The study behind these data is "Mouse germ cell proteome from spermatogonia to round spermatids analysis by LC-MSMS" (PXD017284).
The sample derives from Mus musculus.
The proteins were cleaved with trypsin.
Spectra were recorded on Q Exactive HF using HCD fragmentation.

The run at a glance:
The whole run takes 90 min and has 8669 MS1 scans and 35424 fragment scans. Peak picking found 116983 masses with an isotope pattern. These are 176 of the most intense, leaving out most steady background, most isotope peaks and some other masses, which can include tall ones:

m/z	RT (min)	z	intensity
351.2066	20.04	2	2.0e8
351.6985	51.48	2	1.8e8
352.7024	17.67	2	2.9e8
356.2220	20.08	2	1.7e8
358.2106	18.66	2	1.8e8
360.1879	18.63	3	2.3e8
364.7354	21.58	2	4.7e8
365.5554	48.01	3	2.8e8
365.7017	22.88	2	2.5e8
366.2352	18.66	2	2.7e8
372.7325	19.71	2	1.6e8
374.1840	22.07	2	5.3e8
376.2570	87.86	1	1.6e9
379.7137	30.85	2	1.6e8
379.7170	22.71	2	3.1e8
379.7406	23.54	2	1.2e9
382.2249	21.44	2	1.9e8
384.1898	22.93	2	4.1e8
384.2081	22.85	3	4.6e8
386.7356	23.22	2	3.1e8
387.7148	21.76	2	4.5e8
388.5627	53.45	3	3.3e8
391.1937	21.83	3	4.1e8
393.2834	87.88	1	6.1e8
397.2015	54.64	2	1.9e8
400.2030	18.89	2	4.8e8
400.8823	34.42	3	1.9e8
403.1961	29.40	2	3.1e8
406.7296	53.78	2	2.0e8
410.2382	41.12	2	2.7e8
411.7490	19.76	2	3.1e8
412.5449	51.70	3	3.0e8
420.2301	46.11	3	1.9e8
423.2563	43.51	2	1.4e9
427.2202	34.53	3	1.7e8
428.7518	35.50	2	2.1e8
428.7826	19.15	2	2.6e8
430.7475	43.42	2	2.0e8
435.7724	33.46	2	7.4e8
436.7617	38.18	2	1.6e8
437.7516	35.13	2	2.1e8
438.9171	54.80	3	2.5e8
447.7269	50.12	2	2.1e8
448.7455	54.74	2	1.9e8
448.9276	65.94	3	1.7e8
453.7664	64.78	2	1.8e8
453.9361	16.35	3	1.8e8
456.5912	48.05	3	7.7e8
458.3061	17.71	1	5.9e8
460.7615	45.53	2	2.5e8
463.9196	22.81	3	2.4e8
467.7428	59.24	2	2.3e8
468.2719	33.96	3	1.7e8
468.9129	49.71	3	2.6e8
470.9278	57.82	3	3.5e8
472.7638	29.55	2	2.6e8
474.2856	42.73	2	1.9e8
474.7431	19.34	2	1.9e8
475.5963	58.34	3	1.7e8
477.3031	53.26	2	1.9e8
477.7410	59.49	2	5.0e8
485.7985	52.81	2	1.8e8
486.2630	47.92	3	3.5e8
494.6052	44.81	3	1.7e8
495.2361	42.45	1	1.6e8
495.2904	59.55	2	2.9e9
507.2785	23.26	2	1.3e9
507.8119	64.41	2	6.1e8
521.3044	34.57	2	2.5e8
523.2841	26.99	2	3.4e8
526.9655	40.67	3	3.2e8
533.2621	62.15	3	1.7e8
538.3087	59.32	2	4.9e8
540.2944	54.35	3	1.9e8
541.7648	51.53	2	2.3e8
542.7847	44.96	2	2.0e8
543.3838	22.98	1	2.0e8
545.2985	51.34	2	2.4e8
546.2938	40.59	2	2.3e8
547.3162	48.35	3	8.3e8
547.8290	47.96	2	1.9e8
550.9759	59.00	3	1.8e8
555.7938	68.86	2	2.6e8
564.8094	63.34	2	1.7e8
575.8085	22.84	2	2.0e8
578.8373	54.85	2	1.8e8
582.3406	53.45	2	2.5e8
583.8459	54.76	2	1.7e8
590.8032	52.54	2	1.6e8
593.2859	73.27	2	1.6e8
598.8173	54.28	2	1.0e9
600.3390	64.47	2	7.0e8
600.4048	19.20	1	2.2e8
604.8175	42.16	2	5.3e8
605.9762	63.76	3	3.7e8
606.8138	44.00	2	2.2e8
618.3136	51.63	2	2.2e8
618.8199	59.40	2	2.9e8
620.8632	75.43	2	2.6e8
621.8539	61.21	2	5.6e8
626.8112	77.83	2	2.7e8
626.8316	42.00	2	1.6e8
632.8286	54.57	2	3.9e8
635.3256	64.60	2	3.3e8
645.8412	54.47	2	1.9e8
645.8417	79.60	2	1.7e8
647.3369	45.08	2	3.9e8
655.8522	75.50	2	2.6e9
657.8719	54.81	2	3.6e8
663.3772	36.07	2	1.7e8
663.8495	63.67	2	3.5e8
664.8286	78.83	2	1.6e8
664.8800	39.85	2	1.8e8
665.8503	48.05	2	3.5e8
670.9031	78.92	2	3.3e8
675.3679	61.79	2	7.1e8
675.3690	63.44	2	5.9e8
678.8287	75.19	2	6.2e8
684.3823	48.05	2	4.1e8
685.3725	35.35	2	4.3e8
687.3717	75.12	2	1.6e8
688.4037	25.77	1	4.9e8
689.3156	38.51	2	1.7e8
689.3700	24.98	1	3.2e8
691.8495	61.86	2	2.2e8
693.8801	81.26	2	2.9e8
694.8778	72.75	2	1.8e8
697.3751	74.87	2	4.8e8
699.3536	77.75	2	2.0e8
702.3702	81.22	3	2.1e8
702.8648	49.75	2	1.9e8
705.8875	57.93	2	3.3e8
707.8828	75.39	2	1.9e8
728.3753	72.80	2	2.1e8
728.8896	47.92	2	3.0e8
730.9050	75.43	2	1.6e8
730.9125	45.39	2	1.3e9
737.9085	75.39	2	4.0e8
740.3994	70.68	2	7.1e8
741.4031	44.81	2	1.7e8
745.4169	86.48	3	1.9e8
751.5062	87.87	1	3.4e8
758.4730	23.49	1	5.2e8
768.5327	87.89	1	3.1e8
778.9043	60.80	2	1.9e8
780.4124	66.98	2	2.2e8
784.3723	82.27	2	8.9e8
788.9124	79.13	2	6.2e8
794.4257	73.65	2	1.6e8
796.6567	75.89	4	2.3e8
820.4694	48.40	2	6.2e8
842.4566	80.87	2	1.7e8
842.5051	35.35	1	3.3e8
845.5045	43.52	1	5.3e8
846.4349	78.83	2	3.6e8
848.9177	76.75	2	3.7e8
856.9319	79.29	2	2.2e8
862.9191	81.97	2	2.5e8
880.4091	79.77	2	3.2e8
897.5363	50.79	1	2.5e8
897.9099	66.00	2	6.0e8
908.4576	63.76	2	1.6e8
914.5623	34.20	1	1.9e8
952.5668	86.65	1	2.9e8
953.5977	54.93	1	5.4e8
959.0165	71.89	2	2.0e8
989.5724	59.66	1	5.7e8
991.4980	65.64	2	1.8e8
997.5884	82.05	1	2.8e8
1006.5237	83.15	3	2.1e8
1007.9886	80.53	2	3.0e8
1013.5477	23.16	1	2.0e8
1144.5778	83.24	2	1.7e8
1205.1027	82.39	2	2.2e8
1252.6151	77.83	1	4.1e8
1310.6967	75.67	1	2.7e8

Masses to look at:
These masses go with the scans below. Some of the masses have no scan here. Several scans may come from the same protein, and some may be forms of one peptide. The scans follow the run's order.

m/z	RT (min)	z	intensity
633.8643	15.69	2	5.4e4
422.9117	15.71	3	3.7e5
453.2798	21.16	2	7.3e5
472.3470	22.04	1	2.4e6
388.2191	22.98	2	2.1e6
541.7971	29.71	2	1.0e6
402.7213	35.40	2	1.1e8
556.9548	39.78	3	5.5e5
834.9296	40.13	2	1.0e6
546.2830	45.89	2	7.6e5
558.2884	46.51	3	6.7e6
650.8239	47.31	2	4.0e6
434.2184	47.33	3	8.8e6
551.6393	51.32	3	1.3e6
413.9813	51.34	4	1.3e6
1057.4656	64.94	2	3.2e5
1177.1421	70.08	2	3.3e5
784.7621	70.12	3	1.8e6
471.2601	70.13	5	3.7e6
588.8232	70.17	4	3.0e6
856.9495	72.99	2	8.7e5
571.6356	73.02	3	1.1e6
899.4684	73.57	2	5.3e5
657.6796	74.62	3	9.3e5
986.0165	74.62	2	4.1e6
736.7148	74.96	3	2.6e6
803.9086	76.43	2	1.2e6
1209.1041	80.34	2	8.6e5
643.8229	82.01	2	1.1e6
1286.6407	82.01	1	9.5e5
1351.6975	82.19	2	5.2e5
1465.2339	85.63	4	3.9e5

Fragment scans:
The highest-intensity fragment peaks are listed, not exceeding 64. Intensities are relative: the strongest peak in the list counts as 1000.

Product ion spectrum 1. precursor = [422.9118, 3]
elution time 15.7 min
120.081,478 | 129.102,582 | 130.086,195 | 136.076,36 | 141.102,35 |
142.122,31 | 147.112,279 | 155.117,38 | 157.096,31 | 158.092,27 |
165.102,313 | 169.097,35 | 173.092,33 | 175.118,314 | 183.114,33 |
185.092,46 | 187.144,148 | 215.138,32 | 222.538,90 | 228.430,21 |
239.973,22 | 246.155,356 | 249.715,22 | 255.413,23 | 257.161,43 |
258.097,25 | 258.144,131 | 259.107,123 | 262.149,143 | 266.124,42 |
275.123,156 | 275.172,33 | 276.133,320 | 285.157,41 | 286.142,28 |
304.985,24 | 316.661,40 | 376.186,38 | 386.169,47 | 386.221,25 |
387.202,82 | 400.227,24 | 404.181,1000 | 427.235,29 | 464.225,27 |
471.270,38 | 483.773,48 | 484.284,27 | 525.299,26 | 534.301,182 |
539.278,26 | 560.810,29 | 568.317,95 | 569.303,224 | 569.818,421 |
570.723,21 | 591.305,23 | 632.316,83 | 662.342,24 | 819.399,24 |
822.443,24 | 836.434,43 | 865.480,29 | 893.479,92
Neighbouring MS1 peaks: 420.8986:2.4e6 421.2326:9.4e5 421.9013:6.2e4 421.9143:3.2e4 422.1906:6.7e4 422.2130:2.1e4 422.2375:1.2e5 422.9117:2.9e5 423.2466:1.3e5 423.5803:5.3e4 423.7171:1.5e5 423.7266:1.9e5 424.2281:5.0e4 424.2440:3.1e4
Hits:
1. KATLQRPPEAR - 99%
Source protein: Ubiquitin carboxyl-terminal hydrolase 40 (Usp40, Q8BWR4)
Fragment matches: 569.818: y10++, 246.155: y2, 175.118: y1, 569.303: y5, 534.301: y9++, 483.773: y8++, 836.434: y7-NH3, 285.157: y5++, 183.114: b2-NH3, 560.810: y10-H2O++, 427.235: y7++, 158.092: y1-NH3, 525.299: b5-NH3

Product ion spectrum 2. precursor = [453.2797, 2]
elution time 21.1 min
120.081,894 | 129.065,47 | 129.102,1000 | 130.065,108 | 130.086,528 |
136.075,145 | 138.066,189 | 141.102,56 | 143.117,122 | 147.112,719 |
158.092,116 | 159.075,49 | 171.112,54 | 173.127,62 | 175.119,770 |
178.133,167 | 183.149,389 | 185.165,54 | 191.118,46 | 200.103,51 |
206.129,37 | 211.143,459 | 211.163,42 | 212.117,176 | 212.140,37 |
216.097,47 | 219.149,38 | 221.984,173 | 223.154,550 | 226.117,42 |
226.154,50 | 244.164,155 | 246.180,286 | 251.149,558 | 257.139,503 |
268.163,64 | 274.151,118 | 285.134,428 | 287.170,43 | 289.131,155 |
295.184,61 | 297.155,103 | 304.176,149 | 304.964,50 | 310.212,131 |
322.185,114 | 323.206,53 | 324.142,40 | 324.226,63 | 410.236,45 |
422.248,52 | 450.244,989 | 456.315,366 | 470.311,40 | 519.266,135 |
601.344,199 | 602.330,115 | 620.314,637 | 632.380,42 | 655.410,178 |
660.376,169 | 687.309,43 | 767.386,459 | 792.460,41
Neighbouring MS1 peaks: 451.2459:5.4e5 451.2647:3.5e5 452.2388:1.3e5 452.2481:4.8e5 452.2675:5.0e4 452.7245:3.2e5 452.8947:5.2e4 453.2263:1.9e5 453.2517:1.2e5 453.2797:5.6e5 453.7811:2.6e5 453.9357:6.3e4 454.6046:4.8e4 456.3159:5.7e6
Hits:
1. HLAQPLVK - 99%
Source protein: ATP-dependent RNA helicase DDX4 (Ddx4, Q61496)
Fragment matches: 129.102: y1-H2O, 450.244: b4, 147.112: y1, 251.149: b2, 223.154: a2, 130.086: y1-NH3, 456.315: y4, 246.180: y2, 655.410: y6, 660.376: b6, 304.176: b3-H2O, 310.212: internal PLV, 274.151: b5++, 322.185: b3, 297.155: internal AQP, 422.248: a4, 410.236: internal LAQP, 632.380: a6

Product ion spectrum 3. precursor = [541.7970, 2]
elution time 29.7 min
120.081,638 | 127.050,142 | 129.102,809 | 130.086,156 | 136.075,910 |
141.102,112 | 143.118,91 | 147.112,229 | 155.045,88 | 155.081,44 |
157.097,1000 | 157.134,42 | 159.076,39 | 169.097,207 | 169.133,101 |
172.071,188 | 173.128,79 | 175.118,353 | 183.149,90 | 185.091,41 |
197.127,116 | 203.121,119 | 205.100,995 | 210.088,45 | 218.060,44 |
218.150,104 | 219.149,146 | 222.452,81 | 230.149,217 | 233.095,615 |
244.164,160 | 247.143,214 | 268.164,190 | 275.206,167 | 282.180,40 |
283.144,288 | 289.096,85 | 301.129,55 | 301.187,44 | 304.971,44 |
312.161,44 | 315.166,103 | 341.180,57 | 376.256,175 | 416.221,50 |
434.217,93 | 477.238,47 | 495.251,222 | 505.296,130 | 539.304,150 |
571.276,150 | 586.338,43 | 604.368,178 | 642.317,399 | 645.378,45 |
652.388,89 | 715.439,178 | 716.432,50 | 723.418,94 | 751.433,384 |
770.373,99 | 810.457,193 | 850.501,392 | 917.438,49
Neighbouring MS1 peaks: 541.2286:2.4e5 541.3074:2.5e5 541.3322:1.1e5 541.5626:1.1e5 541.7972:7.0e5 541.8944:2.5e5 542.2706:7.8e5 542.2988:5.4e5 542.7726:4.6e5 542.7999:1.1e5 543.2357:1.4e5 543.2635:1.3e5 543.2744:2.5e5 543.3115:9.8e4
Hits:
1. TMVFVETKK - 99%
Source protein: ATP-dependent RNA helicase DDX4 (Ddx4, Q61496)
Fragment matches: 205.100: a2, 129.102: y1-H2O, 120.081: F immonium, 233.095: b2, 850.501: y7, 751.433: y6, 147.112: y1, 604.368: y5, 376.256: y3, 275.206: y2, 130.086: y1-NH3, 505.296: y4

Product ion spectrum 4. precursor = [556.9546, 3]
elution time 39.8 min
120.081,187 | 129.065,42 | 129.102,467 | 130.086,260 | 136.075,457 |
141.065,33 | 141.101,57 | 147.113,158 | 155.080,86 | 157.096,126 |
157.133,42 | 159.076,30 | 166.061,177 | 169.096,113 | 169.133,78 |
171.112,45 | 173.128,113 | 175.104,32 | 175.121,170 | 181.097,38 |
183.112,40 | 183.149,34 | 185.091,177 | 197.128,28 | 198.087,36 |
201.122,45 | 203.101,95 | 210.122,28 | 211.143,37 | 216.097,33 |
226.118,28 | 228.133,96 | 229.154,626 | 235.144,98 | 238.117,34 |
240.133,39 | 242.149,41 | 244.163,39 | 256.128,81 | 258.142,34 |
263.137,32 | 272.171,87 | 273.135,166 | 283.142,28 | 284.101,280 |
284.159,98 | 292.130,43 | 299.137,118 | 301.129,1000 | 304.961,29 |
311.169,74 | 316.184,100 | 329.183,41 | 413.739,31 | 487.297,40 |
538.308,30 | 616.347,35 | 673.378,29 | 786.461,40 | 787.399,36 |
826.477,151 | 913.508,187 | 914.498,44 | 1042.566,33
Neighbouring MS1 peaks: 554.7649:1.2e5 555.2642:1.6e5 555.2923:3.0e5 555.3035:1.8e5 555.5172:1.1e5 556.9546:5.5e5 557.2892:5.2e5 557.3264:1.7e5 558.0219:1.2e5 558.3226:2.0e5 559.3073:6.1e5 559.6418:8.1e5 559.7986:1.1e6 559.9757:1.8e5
Hits:
1. TTVYYQSPLESKPR - 99%
Source protein: ATPase family AAA domain-containing protein 2 (Atad2, G3X963)
Fragment matches: 136.075: Y immonium, 913.508: y8, 185.091: b2-H2O, 175.121: y1, 826.477: y7, 235.144: y4-H2O++, 284.159: b3-H2O, 203.101: b2, 272.171: y2, 487.297: y4, 616.347: y5, 413.739: y7++

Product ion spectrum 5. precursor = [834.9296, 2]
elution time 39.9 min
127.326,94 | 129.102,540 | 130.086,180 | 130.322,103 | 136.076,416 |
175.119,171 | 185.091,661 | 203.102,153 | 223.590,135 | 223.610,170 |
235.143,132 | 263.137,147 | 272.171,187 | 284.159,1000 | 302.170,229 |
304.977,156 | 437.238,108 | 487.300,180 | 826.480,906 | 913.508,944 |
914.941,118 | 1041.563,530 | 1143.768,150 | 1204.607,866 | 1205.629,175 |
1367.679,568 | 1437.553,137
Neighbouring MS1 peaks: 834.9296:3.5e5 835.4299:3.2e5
Same neutral mass as scan 4, at another charge and at about the same time. Shared peaks include scan 4's b2, y1, y2, y4, y7 and y8.
Hits:
1. TTVYYQSPLESKPR - 99%
Source protein: ATPase family AAA domain-containing protein 2 (Atad2, G3X963)
Fragment matches: 284.159: b3-H2O, 913.508: y8, 826.480: y7, 185.091: b2-H2O, 1367.679: y11, 1041.563: y9, 136.076: Y immonium, 302.170: b3, 272.171: y2, 487.300: y4, 175.119: y1, 203.102: b2, 263.137: internal VY, 235.143: internal VY-CO

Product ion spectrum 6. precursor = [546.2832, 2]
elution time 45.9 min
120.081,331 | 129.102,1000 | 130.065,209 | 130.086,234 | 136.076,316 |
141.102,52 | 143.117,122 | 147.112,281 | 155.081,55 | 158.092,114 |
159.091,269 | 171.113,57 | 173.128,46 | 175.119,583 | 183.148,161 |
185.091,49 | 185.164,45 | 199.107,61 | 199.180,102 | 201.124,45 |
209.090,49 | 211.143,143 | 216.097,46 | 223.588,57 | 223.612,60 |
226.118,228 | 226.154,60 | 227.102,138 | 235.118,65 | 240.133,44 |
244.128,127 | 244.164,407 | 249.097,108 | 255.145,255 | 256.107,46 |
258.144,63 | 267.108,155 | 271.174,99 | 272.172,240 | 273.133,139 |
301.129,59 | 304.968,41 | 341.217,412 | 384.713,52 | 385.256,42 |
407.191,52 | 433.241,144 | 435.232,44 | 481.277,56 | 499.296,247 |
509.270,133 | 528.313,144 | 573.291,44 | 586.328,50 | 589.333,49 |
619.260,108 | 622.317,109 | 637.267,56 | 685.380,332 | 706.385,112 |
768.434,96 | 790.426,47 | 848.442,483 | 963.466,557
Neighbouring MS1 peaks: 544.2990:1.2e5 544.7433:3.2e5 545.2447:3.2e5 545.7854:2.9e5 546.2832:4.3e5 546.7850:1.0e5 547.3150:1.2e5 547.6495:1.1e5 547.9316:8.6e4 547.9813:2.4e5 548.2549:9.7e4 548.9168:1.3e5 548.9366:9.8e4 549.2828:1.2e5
Hits:
1. KDYWNLPR - 99%
Source protein: Predicted gene, 56924 (Gm56924, A0A8V5KY98)
Fragment matches: 175.119: y1, 963.466: y7, 848.442: y6, 685.380: y5, 136.076: Y immonium, 159.091: W immonium, 255.145: y2-NH3, 499.296: y4, 272.172: y2, 226.118: b2-H2O, 227.102: b2-NH3, 244.128: b2, 158.092: y1-NH3, 407.191: b3, 385.256: y3

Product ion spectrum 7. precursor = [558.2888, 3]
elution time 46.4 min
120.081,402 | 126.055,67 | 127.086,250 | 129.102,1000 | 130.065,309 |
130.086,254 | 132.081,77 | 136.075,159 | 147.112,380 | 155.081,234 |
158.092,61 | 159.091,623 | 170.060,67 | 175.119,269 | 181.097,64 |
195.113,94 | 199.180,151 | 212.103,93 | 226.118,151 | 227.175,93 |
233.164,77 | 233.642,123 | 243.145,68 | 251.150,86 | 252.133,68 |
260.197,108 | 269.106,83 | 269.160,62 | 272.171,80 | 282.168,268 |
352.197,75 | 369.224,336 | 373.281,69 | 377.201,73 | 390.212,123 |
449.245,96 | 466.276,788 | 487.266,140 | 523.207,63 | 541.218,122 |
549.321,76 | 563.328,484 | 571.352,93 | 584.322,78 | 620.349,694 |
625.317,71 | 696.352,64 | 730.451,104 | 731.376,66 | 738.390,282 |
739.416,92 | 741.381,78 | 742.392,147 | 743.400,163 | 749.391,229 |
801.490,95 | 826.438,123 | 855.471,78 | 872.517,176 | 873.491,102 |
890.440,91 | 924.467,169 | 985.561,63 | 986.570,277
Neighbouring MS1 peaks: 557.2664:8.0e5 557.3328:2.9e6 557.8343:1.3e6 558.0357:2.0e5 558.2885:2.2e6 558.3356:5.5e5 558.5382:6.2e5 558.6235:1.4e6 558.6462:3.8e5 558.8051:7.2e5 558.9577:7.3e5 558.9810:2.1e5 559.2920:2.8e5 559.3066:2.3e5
Hits:
1. KFGGPPPGWEGPPPPR - 99%
Source protein: Probable RNA-binding protein 46 (Rbm46, P86049)
Fragment matches: 466.276: y4, 620.349: y6, 159.091: W immonium, 563.328: y5, 120.081: F immonium, 369.224: y3, 738.390: b8, 175.119: y1, 282.168: y5++, 127.086: internal GP-CO, 155.081: internal GP, 749.391: y7, 924.467: b9, 487.266: b5, 233.642: y4++, 390.212: b4, 449.245: y4-NH3, 195.113: internal PP, 212.103: internal GGP, 272.171: y2, 584.322: b6, 352.197: y3-NH3, 252.133: internal GPP, 731.376: y7-H2O, 158.092: y1-NH3

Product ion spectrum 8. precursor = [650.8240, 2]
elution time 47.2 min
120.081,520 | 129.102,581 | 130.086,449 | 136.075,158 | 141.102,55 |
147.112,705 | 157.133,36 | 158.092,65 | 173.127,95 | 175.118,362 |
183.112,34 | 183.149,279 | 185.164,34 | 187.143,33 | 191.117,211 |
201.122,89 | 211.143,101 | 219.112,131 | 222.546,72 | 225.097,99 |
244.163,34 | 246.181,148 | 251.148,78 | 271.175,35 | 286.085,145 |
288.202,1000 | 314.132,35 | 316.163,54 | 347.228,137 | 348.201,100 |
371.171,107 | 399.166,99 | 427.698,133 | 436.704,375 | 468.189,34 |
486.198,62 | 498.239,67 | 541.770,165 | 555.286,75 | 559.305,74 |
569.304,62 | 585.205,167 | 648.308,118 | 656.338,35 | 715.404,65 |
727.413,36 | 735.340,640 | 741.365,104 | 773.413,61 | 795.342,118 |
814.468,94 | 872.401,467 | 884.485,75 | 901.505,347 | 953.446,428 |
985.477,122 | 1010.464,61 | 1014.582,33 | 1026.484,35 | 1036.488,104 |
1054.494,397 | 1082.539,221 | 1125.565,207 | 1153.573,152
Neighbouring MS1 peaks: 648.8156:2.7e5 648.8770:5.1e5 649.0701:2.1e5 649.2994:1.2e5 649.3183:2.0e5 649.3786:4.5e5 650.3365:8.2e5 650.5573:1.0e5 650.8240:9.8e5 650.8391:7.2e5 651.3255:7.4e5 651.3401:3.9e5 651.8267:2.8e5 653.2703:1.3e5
Hits:
1. FAPLHSMNDLR - 99%
Source protein: Ubiquinone biosynthesis O-methyltransferase, mitochondrial (Coq3, Q8BMS4)
Fragment matches: 288.202: y2, 735.340: y6, 120.081: F immonium, 872.401: y7, 436.704: y7++, 175.118: y1, 183.149: internal PL-CO, 1082.539: y9, 191.117: a2, 541.770: y9++, 1153.573: y10, 427.698: y7-H2O++, 219.112: b2, 985.477: y8, 648.308: y5, 211.143: internal PL, 348.201: internal PLH, 225.097: internal HS, 251.148: internal LH, 158.092: y1-NH3, 316.163: b3, 271.175: y2-NH3

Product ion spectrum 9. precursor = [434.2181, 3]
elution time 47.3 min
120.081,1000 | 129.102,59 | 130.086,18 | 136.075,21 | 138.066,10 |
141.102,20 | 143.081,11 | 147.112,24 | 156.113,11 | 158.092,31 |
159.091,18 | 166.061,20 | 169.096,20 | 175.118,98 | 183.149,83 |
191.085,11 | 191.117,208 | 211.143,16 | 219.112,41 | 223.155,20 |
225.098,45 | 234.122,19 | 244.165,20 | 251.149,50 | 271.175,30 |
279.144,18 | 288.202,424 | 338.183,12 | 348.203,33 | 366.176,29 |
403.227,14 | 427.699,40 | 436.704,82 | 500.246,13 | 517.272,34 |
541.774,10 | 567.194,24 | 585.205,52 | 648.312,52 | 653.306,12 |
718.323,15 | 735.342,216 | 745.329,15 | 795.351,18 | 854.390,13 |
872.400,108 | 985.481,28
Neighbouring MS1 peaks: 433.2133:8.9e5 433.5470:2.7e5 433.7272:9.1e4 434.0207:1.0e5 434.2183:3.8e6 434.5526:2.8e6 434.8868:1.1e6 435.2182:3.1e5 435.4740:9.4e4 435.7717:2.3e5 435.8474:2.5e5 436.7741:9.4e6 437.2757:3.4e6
Same neutral mass as scan 8, at another charge and at about the same time. Shared peaks include that scan's y1, y2, y5, y6, y7, y7++, y8 and y9++.
Hits:
1. FAPLHSMNDLR - 99%
Source protein: Ubiquinone biosynthesis O-methyltransferase, mitochondrial (Coq3, Q8BMS4)
Fragment matches: 120.081: F immonium, 288.202: y2, 735.342: y6, 191.117: a2, 872.400: y7, 175.118: y1, 183.149: internal PL-CO, 436.704: y7++, 648.312: y5, 251.149: internal LH, 225.098: internal HS, 219.112: b2, 427.699: y7-H2O++, 517.272: y4, 348.203: internal PLH, 158.092: y1-NH3, 271.175: y2-NH3, 985.481: y8, 141.102: internal AP-CO, 223.155: internal LH-CO, 169.096: internal AP, 211.143: internal PL, 718.323: y6-NH3, 403.227: y3, 500.246: y4-NH3, 854.390: y7-H2O, 338.183: internal LHS, 541.774: y9++

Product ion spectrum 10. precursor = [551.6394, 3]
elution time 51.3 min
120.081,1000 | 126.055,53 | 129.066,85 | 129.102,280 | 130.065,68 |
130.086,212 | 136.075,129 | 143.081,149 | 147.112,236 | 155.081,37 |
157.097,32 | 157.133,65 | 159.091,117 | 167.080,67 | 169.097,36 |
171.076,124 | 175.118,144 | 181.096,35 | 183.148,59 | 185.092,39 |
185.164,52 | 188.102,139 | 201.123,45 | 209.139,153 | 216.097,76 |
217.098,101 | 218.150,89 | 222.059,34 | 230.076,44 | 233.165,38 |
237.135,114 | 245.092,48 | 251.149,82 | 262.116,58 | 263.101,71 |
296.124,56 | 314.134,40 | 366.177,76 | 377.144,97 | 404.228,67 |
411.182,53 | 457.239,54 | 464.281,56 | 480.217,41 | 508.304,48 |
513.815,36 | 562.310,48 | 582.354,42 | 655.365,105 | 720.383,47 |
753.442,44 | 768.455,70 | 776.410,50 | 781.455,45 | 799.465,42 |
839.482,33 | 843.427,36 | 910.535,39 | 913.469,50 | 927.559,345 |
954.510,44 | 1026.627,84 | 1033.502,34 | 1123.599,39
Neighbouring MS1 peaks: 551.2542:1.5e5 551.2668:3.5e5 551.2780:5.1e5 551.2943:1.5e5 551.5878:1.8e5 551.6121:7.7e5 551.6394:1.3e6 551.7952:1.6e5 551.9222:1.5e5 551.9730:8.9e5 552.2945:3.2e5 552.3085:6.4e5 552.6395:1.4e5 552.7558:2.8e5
Hits:
1. FNDIHVPVRLESVK - 90%
Source protein: Sister chromatid cohesion protein PDS5 homolog A (Pds5a, Q6A026)
Fragment matches: 120.081: F immonium, 927.559: y8, 129.102: y1-H2O, 147.112: y1, 130.086: y1-NH3, 377.144: b3, 1026.627: y9, 366.177: internal DIH, 262.116: b2, 464.281: y8++, 245.092: b2-NH3, 582.354: y10++, 480.217: internal NDIH, 910.535: y8-NH3, 513.815: y9++

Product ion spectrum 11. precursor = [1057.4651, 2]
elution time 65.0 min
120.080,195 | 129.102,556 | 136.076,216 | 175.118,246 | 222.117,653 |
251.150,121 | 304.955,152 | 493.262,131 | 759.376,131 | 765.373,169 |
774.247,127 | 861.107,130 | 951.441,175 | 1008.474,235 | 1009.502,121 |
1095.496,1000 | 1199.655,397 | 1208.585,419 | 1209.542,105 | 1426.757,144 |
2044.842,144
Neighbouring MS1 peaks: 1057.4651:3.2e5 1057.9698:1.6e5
Hits: unknown

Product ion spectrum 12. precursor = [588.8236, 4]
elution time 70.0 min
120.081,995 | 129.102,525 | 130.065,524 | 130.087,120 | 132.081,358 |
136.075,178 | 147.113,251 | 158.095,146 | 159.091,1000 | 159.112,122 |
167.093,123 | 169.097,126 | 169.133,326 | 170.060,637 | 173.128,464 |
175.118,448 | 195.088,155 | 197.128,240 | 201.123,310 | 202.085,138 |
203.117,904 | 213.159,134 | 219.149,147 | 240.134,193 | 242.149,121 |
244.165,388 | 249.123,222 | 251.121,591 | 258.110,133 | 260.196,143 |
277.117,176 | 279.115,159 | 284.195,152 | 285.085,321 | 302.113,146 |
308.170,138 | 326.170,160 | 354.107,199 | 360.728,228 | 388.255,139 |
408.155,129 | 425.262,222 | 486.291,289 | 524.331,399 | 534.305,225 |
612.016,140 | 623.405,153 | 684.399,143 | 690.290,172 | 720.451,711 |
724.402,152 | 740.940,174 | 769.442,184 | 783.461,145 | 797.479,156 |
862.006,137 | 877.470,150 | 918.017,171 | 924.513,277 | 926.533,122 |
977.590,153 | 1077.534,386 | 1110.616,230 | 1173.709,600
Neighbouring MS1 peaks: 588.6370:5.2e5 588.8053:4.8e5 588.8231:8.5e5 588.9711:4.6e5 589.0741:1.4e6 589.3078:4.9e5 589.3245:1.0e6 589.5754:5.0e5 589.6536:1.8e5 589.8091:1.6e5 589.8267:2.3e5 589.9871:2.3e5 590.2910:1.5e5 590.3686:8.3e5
Hits:
1. WDSIQELLGHPVEKPVVLHR - 99%
Source protein: Phagosome assembly factor 1 (Phaf1, Q922R1)
Fragment matches: 159.091: W immonium, 720.451: y6, 1173.709: y10, 175.118: y1, 524.331: y4, 360.728: y6++, 425.262: y3, 740.940: y13++, 326.170: internal PVE, 797.479: y14++, 977.590: y8, 623.405: y5, 284.195: internal LLG, 158.095: y1-NH3, 302.113: b2, 684.399: y12++, 308.170: internal LGH, 862.006: y15++

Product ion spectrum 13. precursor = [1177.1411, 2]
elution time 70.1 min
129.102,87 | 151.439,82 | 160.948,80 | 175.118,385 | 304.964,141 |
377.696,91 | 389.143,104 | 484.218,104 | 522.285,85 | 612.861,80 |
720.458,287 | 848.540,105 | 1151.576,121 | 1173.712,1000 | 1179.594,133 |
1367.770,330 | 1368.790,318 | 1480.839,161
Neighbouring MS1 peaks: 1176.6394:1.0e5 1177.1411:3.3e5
Hits:
1. WDSIQELLGHPVEKPVVLHR isolated at M+1 - 90%
Source protein: Phagosome assembly factor 1 (Phaf1, Q922R1)
Fragment matches: 1173.712: y10, 175.118: y1, 1367.770: y12, 720.458: y6, 1179.594: b10, 1151.576: a10, 848.540: y7, 389.143: b3, 484.218: b4-H2O

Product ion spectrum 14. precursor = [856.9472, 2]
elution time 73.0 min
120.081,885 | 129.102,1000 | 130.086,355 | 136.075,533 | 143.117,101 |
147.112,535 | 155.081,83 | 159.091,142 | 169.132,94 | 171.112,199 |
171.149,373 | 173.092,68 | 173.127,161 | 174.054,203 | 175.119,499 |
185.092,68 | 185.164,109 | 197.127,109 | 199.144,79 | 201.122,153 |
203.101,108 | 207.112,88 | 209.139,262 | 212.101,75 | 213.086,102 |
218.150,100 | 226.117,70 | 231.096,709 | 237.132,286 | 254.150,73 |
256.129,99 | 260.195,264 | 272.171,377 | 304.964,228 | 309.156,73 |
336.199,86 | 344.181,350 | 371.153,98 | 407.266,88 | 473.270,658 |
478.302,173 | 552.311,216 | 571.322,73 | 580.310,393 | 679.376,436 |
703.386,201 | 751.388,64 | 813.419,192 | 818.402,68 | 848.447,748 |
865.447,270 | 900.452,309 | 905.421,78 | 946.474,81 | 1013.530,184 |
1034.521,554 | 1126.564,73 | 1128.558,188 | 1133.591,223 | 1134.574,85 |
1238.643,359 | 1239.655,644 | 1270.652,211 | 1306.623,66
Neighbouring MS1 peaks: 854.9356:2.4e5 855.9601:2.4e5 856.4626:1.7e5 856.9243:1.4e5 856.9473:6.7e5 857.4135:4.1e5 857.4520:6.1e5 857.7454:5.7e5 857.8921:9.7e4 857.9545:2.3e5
Hits:
1. TEIVHVWPGTDAFLK - 99%
Source protein: Zinc finger FYVE domain-containing protein 1 (Zfyve1, Q810J8)
Fragment matches: 129.102: y1-H2O, 120.081: F immonium, 848.447: y8, 231.096: b2, 1034.521: y9, 147.112: y1, 679.376: b6, 580.310: b5, 130.086: y1-NH3, 344.181: b3, 237.132: internal VH, 865.447: b7, 260.195: y2, 209.139: internal VH-CO, 1133.591: y10, 552.311: a5, 1270.652: y11, 478.302: y4, 159.091: W immonium, 203.101: a2, 213.086: b2-H2O, 256.129: internal PGT, 371.153: internal PGTD, 407.266: y3, 336.199: internal VHV, 155.081: internal PG, 1306.623: b12, 751.388: y7

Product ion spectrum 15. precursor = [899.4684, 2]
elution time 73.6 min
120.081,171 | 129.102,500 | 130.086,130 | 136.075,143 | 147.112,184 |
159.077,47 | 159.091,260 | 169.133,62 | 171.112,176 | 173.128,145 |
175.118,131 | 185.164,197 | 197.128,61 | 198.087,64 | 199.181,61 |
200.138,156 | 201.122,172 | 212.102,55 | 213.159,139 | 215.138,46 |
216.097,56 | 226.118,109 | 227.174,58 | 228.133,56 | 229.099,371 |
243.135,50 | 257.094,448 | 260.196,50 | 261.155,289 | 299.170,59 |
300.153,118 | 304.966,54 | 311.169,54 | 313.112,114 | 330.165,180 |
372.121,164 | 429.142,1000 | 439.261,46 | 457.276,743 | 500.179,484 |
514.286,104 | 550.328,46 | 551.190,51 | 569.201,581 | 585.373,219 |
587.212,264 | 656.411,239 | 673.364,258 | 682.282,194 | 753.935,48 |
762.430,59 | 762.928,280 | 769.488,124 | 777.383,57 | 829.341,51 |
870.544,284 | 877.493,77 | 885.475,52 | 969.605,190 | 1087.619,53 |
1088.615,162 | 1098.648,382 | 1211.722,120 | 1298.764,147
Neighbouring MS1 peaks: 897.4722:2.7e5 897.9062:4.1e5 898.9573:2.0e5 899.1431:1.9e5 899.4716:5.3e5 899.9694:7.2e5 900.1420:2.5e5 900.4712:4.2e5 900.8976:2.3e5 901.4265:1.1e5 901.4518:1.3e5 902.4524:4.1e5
Hits:
1. C(pyrocam)IDGASIEVTLAKPVNK - 75%
2. another sequence or form - 25%
Source protein: Probable RNA-binding protein 46 (Rbm46, P86049), if the peptide is right
Fragment matches: 429.142: b4, 457.276: y4, 569.201: b6-H2O, 129.102: y1-H2O, 500.179: b5, 257.094: b2, 1098.648: y10, 229.099: a2, 261.155: y2, 870.544: y8, 587.212: b6, 656.411: y6, 585.373: y5, 682.282: b7-H2O, 969.605: y9, 147.112: y1, 330.165: internal SIE, 201.122: internal SI, 372.121: b3, 200.138: internal AK, 1298.764: y12, 173.128: internal SI-CO, 130.086: y1-NH3, 769.488: y7, 1211.722: y11, 198.087: internal GAS-H2O, 169.133: internal PV-CO, 197.128: internal PV, 762.430: y15-H2O++, 216.097: internal GAS, 311.169: internal PVN, 829.341: b8, 243.135: internal IE, 159.077: internal AS, 215.138: internal TL

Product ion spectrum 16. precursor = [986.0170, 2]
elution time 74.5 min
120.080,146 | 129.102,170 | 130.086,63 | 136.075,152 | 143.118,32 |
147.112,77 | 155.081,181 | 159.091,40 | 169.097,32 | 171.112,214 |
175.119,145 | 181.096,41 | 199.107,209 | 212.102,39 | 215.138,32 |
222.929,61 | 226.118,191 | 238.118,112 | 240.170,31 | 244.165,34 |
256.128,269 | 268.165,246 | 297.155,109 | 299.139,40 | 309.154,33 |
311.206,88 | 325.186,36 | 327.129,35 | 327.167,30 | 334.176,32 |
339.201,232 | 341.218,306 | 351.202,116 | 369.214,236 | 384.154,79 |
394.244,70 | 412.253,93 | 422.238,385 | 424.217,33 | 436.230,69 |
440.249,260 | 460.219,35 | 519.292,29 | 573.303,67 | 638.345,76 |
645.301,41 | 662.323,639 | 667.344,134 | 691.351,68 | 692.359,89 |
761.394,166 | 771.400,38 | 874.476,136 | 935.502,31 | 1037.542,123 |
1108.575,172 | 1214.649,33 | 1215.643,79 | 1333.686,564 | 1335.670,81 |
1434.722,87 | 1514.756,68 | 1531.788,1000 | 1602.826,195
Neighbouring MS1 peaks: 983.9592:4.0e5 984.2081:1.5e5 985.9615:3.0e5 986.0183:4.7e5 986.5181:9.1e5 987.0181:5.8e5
Hits:
1. TPGLAPTPQAYLVPENFR - 99%
Source protein: E3 ubiquitin-protein ligase ZNF598 (Znf598, Q80YR4)
Fragment matches: 1531.788: y13, 662.323: y5, 1333.686: y11, 422.238: b5-H2O, 341.218: a4, 256.128: b3, 440.249: b5, 268.165: internal PGL, 369.214: b4, 339.201: internal PGLA, 171.112: a2, 199.107: b2, 1602.826: y14, 226.118: internal PQ, 155.081: internal PG, 1108.575: y9, 761.394: y6, 136.075: Y immonium, 120.080: F immonium, 175.119: y1, 874.476: y7, 667.344: y11++, 1037.542: y8, 351.202: b4-H2O, 238.118: b3-H2O, 297.155: internal PQA, 412.253: a5, 1434.722: y12, 638.345: b7, 436.230: y3, 1514.756: y13-NH3, 573.303: internal PQAYL, 645.301: y5-NH3, 181.096: b2-H2O, 460.219: internal PQAY, 424.217: internal PTPQ, 309.154: internal TPQ-H2O, 169.097: internal AP, 935.502: y17++, 327.167: internal TPQ, 519.292: b6-H2O

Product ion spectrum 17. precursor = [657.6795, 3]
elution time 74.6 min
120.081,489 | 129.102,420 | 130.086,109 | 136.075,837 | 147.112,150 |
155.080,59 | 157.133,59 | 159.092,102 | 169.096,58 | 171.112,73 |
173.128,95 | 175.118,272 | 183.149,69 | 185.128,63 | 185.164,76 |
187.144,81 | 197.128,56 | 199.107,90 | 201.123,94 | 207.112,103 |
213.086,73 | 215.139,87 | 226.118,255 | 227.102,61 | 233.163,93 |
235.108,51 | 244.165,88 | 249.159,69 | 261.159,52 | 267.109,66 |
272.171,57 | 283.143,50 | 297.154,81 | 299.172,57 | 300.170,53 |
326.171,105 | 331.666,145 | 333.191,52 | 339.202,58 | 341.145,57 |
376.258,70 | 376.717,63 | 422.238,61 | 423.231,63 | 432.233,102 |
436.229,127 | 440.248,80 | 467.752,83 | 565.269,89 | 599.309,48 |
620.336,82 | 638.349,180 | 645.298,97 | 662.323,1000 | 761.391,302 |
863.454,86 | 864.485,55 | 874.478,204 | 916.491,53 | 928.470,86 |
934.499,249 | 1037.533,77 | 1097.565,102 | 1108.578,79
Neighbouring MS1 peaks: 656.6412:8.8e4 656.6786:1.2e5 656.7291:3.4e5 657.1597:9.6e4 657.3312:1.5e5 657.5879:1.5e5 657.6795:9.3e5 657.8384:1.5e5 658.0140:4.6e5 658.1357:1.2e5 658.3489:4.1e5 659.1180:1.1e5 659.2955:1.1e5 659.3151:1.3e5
The same neutral mass as scan 16, at another charge and at about the same time. Recurring here: scan 16's b7, y1, y3, y5, y6, y7, y8 and y9.
Hits:
1. TPGLAPTPQAYLVPENFR - 99%
Source protein: E3 ubiquitin-protein ligase ZNF598 (Znf598, Q80YR4)
Fragment matches: 662.323: y5, 136.075: Y immonium, 120.081: F immonium, 761.391: y6, 175.118: y1, 226.118: internal PQ, 934.499: b10, 874.478: y7, 638.349: b7, 331.666: y5++, 436.229: y3, 326.171: internal VPE, 207.112: internal AY-CO, 1097.565: b11, 645.298: y5-NH3, 199.107: b2, 565.269: y4, 863.454: b9, 620.336: b7-H2O, 297.154: internal PQA, 440.248: b5, 1108.578: y9, 1037.533: y8, 171.112: a2, 185.128: internal LA, 227.102: internal PE, 422.238: b5-H2O, 157.133: internal LA-CO, 155.080: internal PG, 339.202: internal PGLA, 169.096: internal AP, 341.145: internal PEN, 197.128: internal VP, 916.491: b10-H2O, 235.108: internal AY, 283.143: y4++

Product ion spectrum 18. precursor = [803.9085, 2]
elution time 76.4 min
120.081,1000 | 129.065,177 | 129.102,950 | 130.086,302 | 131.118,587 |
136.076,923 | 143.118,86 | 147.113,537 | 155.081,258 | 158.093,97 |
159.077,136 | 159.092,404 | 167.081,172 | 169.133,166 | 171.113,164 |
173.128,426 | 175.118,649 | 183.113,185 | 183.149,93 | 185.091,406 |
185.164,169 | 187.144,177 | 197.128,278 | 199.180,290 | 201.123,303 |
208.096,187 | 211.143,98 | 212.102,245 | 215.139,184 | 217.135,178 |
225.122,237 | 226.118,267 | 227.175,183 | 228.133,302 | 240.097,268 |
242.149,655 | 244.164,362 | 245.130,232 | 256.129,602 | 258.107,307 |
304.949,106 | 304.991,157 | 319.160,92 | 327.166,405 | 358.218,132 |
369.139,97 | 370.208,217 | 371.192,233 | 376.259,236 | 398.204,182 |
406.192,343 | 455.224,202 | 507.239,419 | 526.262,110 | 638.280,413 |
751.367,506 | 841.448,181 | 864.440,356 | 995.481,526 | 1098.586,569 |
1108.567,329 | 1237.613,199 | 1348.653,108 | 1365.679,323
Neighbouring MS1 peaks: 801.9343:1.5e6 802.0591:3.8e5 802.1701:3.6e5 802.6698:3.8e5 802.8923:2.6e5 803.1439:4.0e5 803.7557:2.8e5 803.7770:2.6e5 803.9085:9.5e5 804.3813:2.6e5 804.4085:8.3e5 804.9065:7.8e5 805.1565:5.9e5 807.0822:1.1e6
Hits:
1. LQQELMILMTSGDK - 99%
Source protein: Ubiquitin-conjugating enzyme E2 C (Ube2c, Q9D1C1)
Fragment matches: 129.102: y1-H2O, 242.149: b2, 147.113: y1, 995.481: y9, 751.367: y7, 507.239: y5, 638.280: y6, 864.440: y8, 406.192: y4, 1108.567: y10, 1365.679: y12, 130.086: y1-NH3, 225.122: b2-NH3, 371.192: internal QEL, 370.208: b3, 1237.613: y11, 358.218: internal LMI, 1348.653: y12-NH3, 319.160: y3

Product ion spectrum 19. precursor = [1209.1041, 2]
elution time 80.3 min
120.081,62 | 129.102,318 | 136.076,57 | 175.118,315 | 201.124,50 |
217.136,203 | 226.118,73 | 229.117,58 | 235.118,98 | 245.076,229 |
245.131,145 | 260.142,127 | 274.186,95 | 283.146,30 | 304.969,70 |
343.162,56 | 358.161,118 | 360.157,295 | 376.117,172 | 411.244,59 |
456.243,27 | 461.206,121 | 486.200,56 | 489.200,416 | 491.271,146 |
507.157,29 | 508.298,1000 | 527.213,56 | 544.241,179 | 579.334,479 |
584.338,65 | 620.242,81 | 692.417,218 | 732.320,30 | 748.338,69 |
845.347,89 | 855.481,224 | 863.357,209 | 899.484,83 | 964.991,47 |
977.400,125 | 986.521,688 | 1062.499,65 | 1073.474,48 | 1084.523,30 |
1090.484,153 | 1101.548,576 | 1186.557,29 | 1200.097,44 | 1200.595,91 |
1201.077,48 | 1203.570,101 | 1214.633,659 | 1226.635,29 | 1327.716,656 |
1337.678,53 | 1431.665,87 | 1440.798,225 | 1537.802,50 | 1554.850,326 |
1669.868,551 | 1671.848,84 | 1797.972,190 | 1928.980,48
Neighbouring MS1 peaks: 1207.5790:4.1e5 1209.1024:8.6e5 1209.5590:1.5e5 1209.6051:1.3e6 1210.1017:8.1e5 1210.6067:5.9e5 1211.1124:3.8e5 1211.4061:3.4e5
Hits:
1. MLDEMKDNLLLDMYLAPHVR - 99%
Source protein: COP9 signalosome complex subunit 1 (Gps1, Q99LD4)
Fragment matches: 508.298: y4, 986.521: y8, 1214.633: y10, 1327.716: y11, 1101.548: y9, 1669.868: y14, 579.334: y5, 489.200: b4, 1554.850: y13, 175.118: y1, 360.157: b3, 245.076: internal DE, 1440.798: y12, 855.481: y7, 692.417: y6, 863.357: b7, 217.136: a2, 1797.972: y15, 376.117: internal DEM, 1090.484: b9, 491.271: y4-NH3, 245.131: b2, 260.142: internal MK, 977.400: b8, 461.206: a4, 358.161: internal LDE, 1203.570: b10, 235.118: internal PH, 274.186: y2, 1200.595: precursor-NH3++, 845.347: b7-H2O, 899.484: y15++, 620.242: b5, 748.338: b6, 1062.499: a9, 411.244: y3, 229.117: internal LD, 136.076: Y immonium, 343.162: internal DNL, 1537.802: y13-NH3, 201.124: internal LD-CO, 1200.097: precursor-H2O++, 1084.523: y9-NH3, 456.243: internal DNLL

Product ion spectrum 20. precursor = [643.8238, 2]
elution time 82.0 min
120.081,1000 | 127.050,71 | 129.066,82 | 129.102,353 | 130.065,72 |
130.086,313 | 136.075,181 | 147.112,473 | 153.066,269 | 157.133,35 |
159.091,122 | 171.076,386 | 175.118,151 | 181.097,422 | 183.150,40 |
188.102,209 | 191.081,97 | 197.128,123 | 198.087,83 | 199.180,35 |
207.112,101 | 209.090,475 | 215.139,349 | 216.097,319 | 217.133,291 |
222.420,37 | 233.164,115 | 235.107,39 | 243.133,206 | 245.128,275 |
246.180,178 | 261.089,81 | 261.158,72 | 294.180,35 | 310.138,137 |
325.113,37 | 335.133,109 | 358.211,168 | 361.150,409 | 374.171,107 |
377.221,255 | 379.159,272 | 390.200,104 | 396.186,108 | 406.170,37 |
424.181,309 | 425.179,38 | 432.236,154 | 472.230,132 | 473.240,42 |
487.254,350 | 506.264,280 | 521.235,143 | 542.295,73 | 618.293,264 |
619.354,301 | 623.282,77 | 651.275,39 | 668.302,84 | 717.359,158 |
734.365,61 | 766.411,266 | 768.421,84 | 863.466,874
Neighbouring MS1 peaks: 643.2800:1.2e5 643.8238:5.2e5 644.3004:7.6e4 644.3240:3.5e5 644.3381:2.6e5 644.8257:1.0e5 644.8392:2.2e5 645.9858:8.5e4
Hits:
1. (pyro)-QPTNPFLEMVK - 99%
Source protein: Sister chromatid cohesion protein PDS5 homolog A (Pds5a, Q6A026)
Fragment matches: 120.081: F immonium, 863.466: y7, 209.090: b2, 147.112: y1, 181.097: a2, 129.102: y1-H2O, 487.254: internal PFLE, 215.139: internal LE-CO, 216.097: internal TN, 130.086: y1-NH3, 424.181: b4, 217.133: internal PF-CO, 506.264: y4, 245.128: internal PF, 766.411: y6, 618.293: internal PFLEM, 377.221: y3, 188.102: internal TN-CO, 243.133: internal LE, 246.180: y2, 358.211: internal PFL, 717.359: internal PFLEMV, 432.236: y7++, 521.235: b5, 310.138: b3, 233.164: internal FL-CO, 396.186: a4, 374.171: internal LEM, 390.200: internal FLE, 191.081: b2-H2O, 668.302: b6, 198.087: internal TN-H2O, 261.089: internal EM, 261.158: internal FL, 473.240: internal LEMV, 651.275: b6-NH3, 406.170: b4-H2O

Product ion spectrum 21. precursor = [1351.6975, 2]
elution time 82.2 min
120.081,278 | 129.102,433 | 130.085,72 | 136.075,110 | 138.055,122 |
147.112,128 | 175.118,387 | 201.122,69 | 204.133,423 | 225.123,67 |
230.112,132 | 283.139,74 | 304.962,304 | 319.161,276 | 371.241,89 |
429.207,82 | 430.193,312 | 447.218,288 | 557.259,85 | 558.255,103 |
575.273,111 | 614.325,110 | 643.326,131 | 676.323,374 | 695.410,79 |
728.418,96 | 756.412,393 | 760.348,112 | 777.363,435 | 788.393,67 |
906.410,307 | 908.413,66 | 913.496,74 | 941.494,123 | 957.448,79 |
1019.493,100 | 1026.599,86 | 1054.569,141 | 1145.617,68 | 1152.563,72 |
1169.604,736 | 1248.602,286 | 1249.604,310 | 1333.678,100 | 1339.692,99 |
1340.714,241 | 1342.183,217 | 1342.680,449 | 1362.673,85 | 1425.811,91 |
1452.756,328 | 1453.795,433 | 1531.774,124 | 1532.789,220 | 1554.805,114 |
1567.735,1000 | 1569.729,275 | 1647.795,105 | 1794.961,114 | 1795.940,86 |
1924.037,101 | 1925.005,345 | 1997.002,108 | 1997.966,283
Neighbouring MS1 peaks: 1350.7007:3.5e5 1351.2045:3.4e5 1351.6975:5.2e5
Hits:
1. RVQQMIGQIDGLITQLETTQQDGK isolated at M+2 - 60%
2. RVQQMIGQIDGLITQ(deam)LETTQQDGK isolated at M+1 - 40%
Source protein: Mitochondrial proton/calcium exchanger protein (Letm1, Q9Z2I0)
Fragment matches (best match): 1169.604: b10, 1342.680: precursor-NH3++ iso1, 777.363: y7, 129.102: y1-H2O, 204.133: y2, 756.412: b6, 676.323: y6, 430.193: y4-NH3, 1249.604: y11 iso1, 906.410: y8, 447.218: y4, 1248.602: y11, 319.161: y3, 1532.789: y14 iso1, 1342.183: precursor-NH3++, 1054.569: b9, 230.112: internal TQ, 643.326: b5, 147.112: y1, 1531.774: y14, 941.494: b8, 1794.961: b16, 760.348: y7-NH3, 575.273: y5, 558.255: y5-NH3, 1924.037: b17, 1019.493: y9, 1339.692: b12, 728.418: a6, 557.259: y5-H2O, 429.207: y4-H2O, 913.496: a8, 1152.563: b10-NH3, 130.085: y1-NH3

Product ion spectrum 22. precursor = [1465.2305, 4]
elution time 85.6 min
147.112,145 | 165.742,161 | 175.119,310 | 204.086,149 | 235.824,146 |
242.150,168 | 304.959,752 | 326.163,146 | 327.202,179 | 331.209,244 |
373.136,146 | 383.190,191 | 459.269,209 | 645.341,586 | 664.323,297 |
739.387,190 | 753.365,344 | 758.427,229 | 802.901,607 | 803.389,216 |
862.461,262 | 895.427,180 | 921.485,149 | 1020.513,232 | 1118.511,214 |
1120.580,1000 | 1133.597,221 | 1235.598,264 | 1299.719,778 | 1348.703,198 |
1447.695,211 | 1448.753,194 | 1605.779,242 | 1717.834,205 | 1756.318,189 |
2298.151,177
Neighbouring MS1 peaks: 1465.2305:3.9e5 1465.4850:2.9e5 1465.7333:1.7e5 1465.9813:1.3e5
Hits: unassigned

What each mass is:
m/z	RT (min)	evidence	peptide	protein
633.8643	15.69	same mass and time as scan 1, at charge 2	KATLQRPPEAR	Usp40
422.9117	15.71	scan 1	KATLQRPPEAR	Usp40
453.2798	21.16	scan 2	HLAQPLVK	Ddx4
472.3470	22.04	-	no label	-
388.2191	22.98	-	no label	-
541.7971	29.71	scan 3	TMVFVETKK	Ddx4
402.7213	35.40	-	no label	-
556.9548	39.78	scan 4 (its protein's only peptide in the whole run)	TTVYYQSPLESKPR	Atad2 (rests on one peptide)
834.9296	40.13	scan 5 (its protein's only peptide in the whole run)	TTVYYQSPLESKPR	Atad2 (rests on one peptide)
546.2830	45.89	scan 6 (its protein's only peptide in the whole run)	KDYWNLPR	Predicted gene, 56924 (A0A8V5KY98) (rests on one peptide)
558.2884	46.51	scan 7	KFGGPPPGWEGPPPPR	Rbm46
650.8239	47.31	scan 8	FAPLHSMNDLR	Coq3
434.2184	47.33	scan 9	FAPLHSMNDLR	Coq3
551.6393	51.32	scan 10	FNDIHVPVRLESVK	Pds5a
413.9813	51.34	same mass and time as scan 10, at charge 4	FNDIHVPVRLESVK	Pds5a
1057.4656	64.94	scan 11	no label	-
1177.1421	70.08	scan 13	WDSIQELLGHPVEKPVVLHR isolated at M+1	Phaf1
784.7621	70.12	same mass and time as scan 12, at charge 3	WDSIQELLGHPVEKPVVLHR	Phaf1
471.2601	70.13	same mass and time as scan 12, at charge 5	WDSIQELLGHPVEKPVVLHR	Phaf1
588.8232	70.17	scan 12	WDSIQELLGHPVEKPVVLHR	Phaf1
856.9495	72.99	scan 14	TEIVHVWPGTDAFLK	Zfyve1
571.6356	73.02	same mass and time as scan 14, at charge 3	TEIVHVWPGTDAFLK	Zfyve1
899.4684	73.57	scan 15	C(pyrocam)IDGASIEVTLAKPVNK (uncertain)	Rbm46, if the peptide is right
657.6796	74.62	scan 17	TPGLAPTPQAYLVPENFR	Znf598
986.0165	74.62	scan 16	TPGLAPTPQAYLVPENFR	Znf598
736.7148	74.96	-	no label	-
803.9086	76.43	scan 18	LQQELMILMTSGDK	Ube2c
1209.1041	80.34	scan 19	MLDEMKDNLLLDMYLAPHVR	Gps1
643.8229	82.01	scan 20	(pyro)-QPTNPFLEMVK	Pds5a
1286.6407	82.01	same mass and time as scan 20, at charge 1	(pyro)-QPTNPFLEMVK	Pds5a
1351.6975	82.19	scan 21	RVQQMIGQIDGLITQLETTQQDGK isolated at M+2 (uncertain)	Letm1
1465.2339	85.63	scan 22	no label	-

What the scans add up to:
- Scans 2 and 3: 2 peptides of ATP-dependent RNA helicase DDX4 (Ddx4, Q61496). These scans cover residues 516-524 and 624-631 of its 702 residues.
- Scans 10 and 20: 2 peptides of Sister chromatid cohesion protein PDS5 homolog A (Pds5a, Q6A026). These scans cover residues 331-344 and 601-611 of its 1332 residues.